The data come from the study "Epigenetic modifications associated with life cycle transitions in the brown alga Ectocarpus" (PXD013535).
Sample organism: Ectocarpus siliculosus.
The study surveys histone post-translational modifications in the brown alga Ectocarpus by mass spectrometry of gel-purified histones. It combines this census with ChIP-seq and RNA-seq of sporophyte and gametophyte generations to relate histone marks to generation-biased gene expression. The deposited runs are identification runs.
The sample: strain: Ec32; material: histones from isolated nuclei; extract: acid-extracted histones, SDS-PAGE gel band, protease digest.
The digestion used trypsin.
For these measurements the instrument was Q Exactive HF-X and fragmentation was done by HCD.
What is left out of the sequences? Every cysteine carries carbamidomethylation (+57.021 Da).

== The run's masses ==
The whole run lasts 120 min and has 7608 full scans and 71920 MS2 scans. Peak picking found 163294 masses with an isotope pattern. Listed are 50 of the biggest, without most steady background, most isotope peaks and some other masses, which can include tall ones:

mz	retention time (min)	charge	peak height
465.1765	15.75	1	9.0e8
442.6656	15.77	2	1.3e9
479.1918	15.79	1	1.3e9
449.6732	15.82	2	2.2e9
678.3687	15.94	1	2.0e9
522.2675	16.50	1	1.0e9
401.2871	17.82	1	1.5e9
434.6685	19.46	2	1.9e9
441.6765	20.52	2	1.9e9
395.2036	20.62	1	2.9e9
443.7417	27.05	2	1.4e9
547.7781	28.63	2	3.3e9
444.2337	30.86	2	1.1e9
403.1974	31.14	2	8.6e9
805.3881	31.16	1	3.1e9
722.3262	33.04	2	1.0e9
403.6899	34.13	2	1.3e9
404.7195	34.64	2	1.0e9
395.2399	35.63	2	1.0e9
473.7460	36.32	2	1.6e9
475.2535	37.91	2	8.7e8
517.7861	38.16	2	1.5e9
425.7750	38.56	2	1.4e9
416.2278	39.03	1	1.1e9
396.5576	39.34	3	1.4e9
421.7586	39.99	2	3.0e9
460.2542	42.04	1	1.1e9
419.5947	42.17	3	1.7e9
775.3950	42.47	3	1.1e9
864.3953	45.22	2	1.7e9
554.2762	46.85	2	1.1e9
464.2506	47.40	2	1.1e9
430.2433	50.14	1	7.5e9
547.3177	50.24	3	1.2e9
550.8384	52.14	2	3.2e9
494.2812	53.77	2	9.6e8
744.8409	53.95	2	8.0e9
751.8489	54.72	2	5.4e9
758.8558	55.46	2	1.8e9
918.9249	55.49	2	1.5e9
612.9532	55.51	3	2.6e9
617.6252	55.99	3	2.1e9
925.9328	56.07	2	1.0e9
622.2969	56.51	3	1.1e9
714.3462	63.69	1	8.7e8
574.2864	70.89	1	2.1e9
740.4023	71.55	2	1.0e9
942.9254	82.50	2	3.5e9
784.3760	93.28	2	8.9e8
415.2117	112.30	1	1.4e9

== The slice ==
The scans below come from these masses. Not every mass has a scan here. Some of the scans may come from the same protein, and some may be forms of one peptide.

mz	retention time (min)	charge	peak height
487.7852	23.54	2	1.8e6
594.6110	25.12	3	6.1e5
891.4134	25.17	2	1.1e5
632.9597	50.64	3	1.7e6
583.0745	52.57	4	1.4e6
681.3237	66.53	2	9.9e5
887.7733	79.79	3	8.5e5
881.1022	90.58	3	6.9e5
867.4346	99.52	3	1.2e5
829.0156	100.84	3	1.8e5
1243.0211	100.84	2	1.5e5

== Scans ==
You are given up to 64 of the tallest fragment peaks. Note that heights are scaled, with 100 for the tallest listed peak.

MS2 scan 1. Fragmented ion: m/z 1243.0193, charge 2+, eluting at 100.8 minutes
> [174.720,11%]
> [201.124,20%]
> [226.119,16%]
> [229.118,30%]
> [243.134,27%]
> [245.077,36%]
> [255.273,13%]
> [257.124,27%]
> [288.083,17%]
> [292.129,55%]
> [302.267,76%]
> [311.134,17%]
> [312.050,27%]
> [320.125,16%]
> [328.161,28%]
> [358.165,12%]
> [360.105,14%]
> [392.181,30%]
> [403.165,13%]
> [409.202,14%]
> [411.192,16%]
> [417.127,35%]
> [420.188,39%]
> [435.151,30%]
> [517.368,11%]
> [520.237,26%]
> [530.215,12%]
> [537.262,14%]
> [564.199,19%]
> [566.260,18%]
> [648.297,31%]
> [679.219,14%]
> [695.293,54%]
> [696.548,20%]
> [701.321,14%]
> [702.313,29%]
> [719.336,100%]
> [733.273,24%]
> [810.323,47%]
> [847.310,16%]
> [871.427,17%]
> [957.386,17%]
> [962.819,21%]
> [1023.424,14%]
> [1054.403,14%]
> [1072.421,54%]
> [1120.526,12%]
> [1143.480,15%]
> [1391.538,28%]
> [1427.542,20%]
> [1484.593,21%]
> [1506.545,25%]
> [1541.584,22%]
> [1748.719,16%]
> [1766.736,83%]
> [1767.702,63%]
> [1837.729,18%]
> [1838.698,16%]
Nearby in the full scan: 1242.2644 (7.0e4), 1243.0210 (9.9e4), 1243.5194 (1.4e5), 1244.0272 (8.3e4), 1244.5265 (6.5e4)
Labelled peaks: a2 (201.12), internal PQ (226.12), b2 (229.12), y2-H2O (243.13), internal ED (245.08), internal QQ (257.12), internal GDD (288.08), internal YQ (292.13), internal DFG (320.13), internal QQA (328.16), y3-H2O (358.17), internal DDE (360.11), b3 (392.18), internal GDDE (417.13), internal YQQ (420.19), internal DFGD (435.15), b4 (520.24), y5-H2O (530.22), internal PQGGPE (566.26), b5 (648.30), y6 (695.29), b6-H2O (701.32), b6-NH3 (702.31), b6 (719.34), y7 (810.32), y8 (957.39), y9-H2O (1054.40), y9 (1072.42), y12 (1427.54), y13 (1484.59), y14 (1541.58), y16-H2O (1748.72), y16 (1766.74), y17 (1837.73)
Putative peptide: DLYQQAPQGGPEEDFDFGDDEL
Reliability: very high
Next best: none in contention
From: Molecular chaperones GRP78/BiP/KAR2, HSP70 superfamily (HSP, D7FQC8)

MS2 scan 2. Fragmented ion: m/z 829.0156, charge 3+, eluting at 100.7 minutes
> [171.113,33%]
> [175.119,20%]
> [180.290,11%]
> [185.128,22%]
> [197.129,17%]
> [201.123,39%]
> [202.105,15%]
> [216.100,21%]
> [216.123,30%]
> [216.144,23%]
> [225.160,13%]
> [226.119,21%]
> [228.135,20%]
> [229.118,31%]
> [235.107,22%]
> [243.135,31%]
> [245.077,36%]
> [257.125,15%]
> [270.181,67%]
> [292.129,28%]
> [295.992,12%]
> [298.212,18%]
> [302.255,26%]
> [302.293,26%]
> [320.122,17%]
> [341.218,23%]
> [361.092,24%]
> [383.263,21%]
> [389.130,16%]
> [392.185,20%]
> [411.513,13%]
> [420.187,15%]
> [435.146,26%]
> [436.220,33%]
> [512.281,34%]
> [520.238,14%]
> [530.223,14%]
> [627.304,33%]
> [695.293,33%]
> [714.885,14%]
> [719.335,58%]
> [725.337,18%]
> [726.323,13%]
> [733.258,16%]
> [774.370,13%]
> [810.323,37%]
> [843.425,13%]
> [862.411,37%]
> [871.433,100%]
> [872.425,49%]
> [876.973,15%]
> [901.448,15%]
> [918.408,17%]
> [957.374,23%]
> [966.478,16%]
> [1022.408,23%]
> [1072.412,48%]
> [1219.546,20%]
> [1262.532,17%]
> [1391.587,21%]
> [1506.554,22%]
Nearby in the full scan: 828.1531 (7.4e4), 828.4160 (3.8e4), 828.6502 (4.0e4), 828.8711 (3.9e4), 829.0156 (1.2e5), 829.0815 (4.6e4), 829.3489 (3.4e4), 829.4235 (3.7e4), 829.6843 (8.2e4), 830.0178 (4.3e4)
Same neutral mass as scan 1, in a different charge state and at about the same time. The peaks in common include scan 1's b2, b3, b4, b6, y6, y7, y8 and y9.
Labelled peaks: a2 (201.12), b2 (229.12), y2-H2O (243.14), internal DFG (320.12), b3 (392.19), internal YQQ (420.19), b4 (520.24), y6 (695.29), b6 (719.34), y7 (810.32), y8 (957.37), y9 (1072.41)
Putative peptide: DLYQQAPQGGPEEDFDFGDDEL
Reliability: high
Next best: none in contention
From: Molecular chaperones GRP78/BiP/KAR2, HSP70 superfamily (HSP, D7FQC8)

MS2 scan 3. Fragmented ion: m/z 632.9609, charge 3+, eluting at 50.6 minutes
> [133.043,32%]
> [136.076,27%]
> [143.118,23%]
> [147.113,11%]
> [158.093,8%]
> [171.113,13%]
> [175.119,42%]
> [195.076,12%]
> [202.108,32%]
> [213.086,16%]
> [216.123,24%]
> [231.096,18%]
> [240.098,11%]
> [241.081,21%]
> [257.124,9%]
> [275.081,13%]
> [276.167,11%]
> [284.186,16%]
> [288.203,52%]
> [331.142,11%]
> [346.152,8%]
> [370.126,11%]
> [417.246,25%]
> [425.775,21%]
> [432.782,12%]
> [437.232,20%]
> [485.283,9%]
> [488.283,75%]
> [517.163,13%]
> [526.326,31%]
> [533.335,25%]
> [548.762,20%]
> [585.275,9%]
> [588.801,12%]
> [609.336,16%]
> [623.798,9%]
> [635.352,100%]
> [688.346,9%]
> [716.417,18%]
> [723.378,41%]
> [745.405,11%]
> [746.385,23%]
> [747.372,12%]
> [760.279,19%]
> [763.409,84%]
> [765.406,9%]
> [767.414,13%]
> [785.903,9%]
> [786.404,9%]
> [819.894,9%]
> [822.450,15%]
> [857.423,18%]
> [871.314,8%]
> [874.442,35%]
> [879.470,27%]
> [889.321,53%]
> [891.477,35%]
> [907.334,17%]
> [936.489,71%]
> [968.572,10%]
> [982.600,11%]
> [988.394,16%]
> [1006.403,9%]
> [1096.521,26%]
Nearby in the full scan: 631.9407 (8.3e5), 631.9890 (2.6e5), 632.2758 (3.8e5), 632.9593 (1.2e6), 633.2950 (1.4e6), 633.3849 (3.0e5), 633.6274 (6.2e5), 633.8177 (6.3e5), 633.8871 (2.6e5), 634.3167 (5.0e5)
Labelled peaks: y1-NH3 (158.09), y1 (175.12), a2 (231.10), b2-H2O (241.08), internal QQ (257.12), y2 (288.20), b3-H2O (370.13), y3 (417.25), y7-H2O²⁺ (437.23), y4 (488.28), b4-H2O (517.16), y5 (635.35), y6-H2O (745.41), y6-NH3 (746.39), b6-H2O (760.28), y6 (763.41), y13²⁺ (819.89), y7-NH3 (874.44), b7-H2O (889.32), y7 (891.48), b7 (907.33), b8-H2O (988.39), b8 (1006.40)
Putative peptide: EEEM(+15.99)KDEVQQFAELR
Reliability: very high
Next best: none in contention
From: Uncharacterized protein (Esi_0185_0055, D7FP54)

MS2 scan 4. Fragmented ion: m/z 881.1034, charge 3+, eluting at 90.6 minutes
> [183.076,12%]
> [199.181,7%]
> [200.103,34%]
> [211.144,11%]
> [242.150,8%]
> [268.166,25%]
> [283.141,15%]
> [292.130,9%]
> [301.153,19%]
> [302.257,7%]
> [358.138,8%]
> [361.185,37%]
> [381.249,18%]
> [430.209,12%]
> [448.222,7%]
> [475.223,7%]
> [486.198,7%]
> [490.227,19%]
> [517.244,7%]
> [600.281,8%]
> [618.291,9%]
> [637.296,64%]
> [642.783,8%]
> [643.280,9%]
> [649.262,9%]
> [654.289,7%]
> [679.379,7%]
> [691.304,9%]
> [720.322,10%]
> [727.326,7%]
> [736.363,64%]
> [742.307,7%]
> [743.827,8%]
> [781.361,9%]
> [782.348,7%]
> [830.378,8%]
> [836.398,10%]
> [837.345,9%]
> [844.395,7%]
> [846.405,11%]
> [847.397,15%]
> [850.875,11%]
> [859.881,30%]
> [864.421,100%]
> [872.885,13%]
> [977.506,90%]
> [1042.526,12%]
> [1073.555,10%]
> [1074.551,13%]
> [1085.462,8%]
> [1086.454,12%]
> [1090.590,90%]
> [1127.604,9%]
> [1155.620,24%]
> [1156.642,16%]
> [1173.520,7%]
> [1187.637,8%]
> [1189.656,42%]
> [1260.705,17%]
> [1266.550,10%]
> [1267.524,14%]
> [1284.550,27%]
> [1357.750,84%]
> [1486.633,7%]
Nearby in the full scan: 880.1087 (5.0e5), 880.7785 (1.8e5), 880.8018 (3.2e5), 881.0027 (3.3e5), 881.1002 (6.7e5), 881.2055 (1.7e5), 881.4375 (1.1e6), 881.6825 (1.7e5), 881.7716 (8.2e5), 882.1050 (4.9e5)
Labelled peaks: b2-NH3 (183.08), b2 (200.10), internal IQ (242.15), internal PAV (268.17), b3-H2O (283.14), internal YQ (292.13), b3 (301.15), internal QDN (358.14), y3 (361.19), internal PAVL (381.25), b4-H2O (430.21), b4 (448.22), internal QDNQ (486.20), y4 (490.23), b5-H2O (517.24), b6-H2O (618.29), y5 (637.30), y12²⁺ (679.38), y6 (736.36), b7-H2O (781.36), y7-H2O (846.41), y7-NH3 (847.40), y7 (864.42), y8 (977.51), y9-NH3 (1073.56), y9 (1090.59), y10 (1189.66), y11 (1260.71), b11-H2O (1266.55), b11-NH3 (1267.52), b11 (1284.55), y12 (1357.75)
Putative peptide: AQTFSTYQDNQPAVLIQVFEGER
Reliability: very high
Next best: none in contention
From: Molecular chaperones GRP78/BiP/KAR2, HSP70 superfamily (HSP, D7FQC8)

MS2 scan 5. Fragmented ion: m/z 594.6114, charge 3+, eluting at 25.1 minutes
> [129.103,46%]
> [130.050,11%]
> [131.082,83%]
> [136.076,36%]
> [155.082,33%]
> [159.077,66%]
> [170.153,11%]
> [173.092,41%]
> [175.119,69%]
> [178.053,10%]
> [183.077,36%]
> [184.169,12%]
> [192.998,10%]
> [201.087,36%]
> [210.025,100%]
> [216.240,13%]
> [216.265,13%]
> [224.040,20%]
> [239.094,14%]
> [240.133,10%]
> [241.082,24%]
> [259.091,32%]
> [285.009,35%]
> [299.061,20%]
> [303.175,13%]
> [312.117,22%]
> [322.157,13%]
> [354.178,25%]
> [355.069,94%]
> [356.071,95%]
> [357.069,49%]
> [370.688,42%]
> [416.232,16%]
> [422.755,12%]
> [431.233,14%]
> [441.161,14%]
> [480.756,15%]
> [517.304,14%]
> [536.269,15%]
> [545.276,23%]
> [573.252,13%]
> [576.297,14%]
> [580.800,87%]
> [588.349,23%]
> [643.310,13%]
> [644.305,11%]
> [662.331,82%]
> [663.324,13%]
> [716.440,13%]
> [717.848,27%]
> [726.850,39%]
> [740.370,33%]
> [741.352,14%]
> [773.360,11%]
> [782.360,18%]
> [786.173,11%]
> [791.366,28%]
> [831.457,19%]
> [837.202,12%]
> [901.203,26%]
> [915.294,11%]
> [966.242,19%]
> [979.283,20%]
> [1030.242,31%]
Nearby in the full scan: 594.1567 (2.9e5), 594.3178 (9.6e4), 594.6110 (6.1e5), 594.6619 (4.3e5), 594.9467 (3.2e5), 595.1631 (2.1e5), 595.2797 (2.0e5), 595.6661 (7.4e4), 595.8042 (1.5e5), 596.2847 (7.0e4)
Labelled peaks: imm. Y (136.08), a2 (173.09), y1 (175.12), b2-H2O (183.08), b2 (201.09), b3-H2O (312.12), y7²⁺ (416.23), b4-H2O (441.16), y8²⁺ (480.76), y4 (517.30), y9-H2O²⁺ (536.27), y9²⁺ (545.28), y10²⁺ (580.80), y5 (588.35), y11²⁺ (662.33), y6 (716.44), y12-H2O²⁺ (717.85), y12²⁺ (726.85), y13-H2O²⁺ (782.36), y13²⁺ (791.37), y7 (831.46)
Putative peptide: EAEEYAEEDKAVKDR
Reliability: very high
Next best: none in contention
From: Molecular chaperones GRP78/BiP/KAR2, HSP70 superfamily (HSP, D7FQC8)

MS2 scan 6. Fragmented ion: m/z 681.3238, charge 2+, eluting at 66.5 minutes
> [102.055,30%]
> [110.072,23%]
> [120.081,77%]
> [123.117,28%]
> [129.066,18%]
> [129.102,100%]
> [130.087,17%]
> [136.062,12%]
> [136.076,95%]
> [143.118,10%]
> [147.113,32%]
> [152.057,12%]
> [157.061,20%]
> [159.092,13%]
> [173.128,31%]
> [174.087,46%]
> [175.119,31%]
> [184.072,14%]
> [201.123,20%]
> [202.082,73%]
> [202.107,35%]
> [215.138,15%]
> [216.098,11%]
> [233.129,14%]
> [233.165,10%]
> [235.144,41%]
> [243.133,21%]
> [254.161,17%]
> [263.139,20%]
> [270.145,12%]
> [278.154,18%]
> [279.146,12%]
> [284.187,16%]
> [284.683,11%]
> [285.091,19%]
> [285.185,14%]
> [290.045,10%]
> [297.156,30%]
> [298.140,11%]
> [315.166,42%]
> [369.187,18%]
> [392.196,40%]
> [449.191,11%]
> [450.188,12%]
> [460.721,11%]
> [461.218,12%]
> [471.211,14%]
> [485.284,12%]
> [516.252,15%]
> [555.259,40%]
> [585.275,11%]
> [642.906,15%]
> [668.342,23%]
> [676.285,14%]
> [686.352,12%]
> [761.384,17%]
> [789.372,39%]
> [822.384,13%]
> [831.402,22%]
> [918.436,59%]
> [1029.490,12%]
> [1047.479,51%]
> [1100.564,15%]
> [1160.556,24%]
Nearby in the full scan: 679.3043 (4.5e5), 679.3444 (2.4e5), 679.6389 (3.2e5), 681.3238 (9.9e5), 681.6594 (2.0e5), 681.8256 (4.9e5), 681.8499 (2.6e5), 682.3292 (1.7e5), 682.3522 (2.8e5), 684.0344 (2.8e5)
Labelled peaks: imm. E (102.06), y1-H2O (129.10), y1-NH3 (130.09), imm. Y (136.08), y1 (147.11), internal SL-CO (173.13), a2 (174.09), b2-H2O (184.07), internal SL (201.12), b2 (202.08), internal LE-CO (215.14), internal LE (243.13), y2 (278.15), b3-H2O (297.16), b3-NH3 (298.14), b3 (315.17), y3 (392.20), y4 (555.26), y5 (668.34), b7-H2O (789.37), y6 (831.40), y7 (918.44), y8 (1047.48), y9 (1160.56)
Putative peptide: NSLESYLYNMK
Reliability: very high
Next best: none in contention
From: Molecular chaperones GRP78/BiP/KAR2, HSP70 superfamily (HSP, D7FQC8)

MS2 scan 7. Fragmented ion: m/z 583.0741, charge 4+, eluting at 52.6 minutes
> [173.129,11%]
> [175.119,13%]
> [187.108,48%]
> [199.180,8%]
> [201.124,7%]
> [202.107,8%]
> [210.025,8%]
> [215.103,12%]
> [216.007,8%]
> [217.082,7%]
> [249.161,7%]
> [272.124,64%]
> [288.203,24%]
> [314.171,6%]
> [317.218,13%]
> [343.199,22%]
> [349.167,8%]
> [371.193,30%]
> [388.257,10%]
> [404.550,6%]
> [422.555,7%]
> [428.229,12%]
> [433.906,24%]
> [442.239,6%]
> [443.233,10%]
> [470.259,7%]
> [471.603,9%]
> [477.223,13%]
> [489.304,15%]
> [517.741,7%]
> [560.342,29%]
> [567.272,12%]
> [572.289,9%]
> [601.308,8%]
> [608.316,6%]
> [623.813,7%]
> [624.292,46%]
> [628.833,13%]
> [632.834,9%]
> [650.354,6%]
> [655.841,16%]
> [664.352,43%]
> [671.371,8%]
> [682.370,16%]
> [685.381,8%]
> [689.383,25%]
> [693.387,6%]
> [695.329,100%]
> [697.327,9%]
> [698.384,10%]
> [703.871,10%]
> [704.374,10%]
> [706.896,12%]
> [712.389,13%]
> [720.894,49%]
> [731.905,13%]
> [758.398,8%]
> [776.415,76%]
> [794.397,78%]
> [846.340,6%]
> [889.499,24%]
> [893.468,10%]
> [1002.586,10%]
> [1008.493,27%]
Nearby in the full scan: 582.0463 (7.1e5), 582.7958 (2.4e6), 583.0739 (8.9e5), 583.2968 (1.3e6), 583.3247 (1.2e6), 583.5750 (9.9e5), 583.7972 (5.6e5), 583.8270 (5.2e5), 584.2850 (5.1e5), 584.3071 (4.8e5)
Labelled peaks: y3 (317.22), internal TAGL (343.20), y4 (388.26), b8-NH3²⁺ (442.24), b12³⁺ (443.23), y5 (489.30), y6 (560.34), b10²⁺ (572.29), b11²⁺ (628.83), b12-NH3²⁺ (655.84), b12²⁺ (664.35), y7-H2O (671.37), y7 (689.38), b13²⁺ (720.89), y8-H2O (758.40), y8 (776.42), y9 (889.50), y10 (1002.59)
Putative peptide: KGREEATKENLALLSEATAGLK
Reliability: high
Next best: none in contention
From: Uncharacterized protein (Esi_0185_0055, D7FP54)

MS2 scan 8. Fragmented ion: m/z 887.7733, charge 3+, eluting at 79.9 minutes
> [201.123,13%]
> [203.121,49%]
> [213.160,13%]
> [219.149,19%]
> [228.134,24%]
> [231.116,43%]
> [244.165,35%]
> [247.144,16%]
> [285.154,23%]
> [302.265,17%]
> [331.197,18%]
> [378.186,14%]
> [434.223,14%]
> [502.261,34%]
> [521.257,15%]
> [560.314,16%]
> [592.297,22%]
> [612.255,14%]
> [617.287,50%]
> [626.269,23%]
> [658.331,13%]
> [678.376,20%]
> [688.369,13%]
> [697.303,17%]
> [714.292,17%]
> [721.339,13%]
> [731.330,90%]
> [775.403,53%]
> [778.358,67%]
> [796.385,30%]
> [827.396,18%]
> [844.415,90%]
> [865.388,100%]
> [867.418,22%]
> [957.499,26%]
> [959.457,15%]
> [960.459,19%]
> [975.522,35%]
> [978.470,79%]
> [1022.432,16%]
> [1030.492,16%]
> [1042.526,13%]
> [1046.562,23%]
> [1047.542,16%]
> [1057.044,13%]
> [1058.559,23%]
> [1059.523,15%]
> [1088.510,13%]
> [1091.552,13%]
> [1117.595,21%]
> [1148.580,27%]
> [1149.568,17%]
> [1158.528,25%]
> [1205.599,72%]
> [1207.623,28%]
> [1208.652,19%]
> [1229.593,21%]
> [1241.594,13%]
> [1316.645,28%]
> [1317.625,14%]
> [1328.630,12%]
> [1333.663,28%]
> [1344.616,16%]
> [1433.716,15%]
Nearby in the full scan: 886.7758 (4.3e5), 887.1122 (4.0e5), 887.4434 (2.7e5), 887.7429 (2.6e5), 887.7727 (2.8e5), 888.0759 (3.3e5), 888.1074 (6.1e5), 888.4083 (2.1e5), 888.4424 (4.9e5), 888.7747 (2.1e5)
Labelled peaks: internal LS (201.12), internal IN (228.13), b3 (285.15), y4 (434.22), y5 (521.26), y6 (592.30), b6 (626.27), y14-H2O²⁺ (658.33), b7 (697.30), y7 (721.34), y8 (778.36), b8 (796.39), y9 (865.39), b9 (867.42), y10-H2O (960.46), y10 (978.47), b10 (1030.49), y11 (1091.55), y12 (1148.58), b12 (1158.53), y13 (1205.60), b13 (1229.59), y14-NH3 (1316.65), b14 (1328.63), y14 (1333.66)
Putative peptide: GINPDEAVAYGAAVQGGILSGEASDATK
Reliability: very high
Next best: none in contention
From: Molecular chaperones GRP78/BiP/KAR2, HSP70 superfamily (HSP, D7FQC8)

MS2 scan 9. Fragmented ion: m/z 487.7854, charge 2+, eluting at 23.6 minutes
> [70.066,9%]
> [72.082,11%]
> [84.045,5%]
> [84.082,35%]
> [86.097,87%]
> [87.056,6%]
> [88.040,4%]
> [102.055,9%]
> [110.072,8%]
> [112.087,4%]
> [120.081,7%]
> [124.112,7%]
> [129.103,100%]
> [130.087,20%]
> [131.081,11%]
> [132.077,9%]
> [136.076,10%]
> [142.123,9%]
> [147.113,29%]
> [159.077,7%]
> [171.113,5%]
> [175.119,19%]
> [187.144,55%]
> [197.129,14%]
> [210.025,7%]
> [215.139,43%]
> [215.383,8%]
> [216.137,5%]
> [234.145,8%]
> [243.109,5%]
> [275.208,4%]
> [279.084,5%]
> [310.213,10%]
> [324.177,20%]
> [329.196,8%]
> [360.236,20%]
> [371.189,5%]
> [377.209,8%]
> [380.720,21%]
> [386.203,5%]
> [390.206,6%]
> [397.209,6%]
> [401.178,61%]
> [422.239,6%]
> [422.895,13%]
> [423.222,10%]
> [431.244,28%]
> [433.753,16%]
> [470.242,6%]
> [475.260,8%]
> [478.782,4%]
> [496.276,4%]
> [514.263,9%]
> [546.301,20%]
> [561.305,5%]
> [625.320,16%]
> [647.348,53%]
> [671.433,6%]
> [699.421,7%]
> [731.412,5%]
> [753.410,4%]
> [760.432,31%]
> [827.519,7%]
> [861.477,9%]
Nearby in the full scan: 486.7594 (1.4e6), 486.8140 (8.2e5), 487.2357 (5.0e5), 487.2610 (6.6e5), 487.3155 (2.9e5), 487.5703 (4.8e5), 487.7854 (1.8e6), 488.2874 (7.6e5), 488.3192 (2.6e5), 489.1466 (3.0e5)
Labelled peaks: imm. K-NH3 (84.08), imm. L/I (86.10), imm. D (88.04), imm. R-NH3 (112.09), y1 (175.12), a2 (187.14), b2-H2O (197.13), b2 (215.14), b3-H2O (310.21), y6²⁺ (324.18), y3 (360.24), y7²⁺ (380.72), y8-H2O²⁺ (422.24), y8²⁺ (431.24), y4 (475.26), p-H2O²⁺ (478.78), y5 (546.30), y6 (647.35), y7 (760.43), y8 (861.48)
Putative peptide: ITITADKGR
Reliability: very high
Next best: none in contention
From: Molecular chaperones GRP78/BiP/KAR2, HSP70 superfamily (HSP, D7FQC8)

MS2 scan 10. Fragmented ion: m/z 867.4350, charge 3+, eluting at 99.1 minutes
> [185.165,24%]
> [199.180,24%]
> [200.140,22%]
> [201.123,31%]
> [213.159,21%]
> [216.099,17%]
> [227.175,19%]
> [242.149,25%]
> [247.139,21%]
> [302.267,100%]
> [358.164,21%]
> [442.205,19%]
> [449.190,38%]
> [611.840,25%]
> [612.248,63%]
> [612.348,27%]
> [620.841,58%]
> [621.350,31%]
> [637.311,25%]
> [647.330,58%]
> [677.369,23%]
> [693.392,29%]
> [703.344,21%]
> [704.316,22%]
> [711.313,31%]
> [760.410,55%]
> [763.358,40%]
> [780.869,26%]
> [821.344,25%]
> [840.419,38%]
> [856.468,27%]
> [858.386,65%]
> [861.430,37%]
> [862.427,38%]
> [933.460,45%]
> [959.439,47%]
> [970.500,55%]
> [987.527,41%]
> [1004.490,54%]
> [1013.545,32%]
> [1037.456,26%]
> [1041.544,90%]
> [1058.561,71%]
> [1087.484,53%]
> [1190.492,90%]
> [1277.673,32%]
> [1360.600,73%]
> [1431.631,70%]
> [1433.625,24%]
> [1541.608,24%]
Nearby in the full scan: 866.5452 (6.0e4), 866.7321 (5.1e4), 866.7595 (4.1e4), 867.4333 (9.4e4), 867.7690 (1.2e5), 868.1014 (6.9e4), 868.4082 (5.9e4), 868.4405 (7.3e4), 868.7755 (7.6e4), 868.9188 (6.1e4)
Labelled peaks: none
Putative peptide: none found

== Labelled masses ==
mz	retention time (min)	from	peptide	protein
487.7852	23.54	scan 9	ITITADKGR	HSP
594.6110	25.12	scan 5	EAEEYAEEDKAVKDR	HSP
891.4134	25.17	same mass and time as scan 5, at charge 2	EAEEYAEEDKAVKDR	HSP
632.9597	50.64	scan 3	EEEM(+15.99)KDEVQQFAELR	Uncharacterized protein (D7FP54)
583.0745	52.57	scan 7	KGREEATKENLALLSEATAGLK	Uncharacterized protein (D7FP54)
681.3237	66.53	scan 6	NSLESYLYNMK	HSP
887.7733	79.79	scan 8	GINPDEAVAYGAAVQGGILSGEASDATK	HSP
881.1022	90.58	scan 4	AQTFSTYQDNQPAVLIQVFEGER	HSP
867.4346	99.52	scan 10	no label	-
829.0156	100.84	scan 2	DLYQQAPQGGPEEDFDFGDDEL	HSP
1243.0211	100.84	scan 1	DLYQQAPQGGPEEDFDFGDDEL	HSP

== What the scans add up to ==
- Scans 1, 2, 4, 5, 6, 8 and 9: 6 peptides of Molecular chaperones GRP78/BiP/KAR2, HSP70 superfamily (HSP, D7FQC8). These scans cover residues 387-414, 450-472, 526-534, 546-560, 565-575 and 636-657 of its 657 residues.
- Scans 3 and 7: 2 peptides of Uncharacterized protein (Esi_0185_0055, D7FP54). These scans cover residues 92-106 and 112-133 of its 235 residues.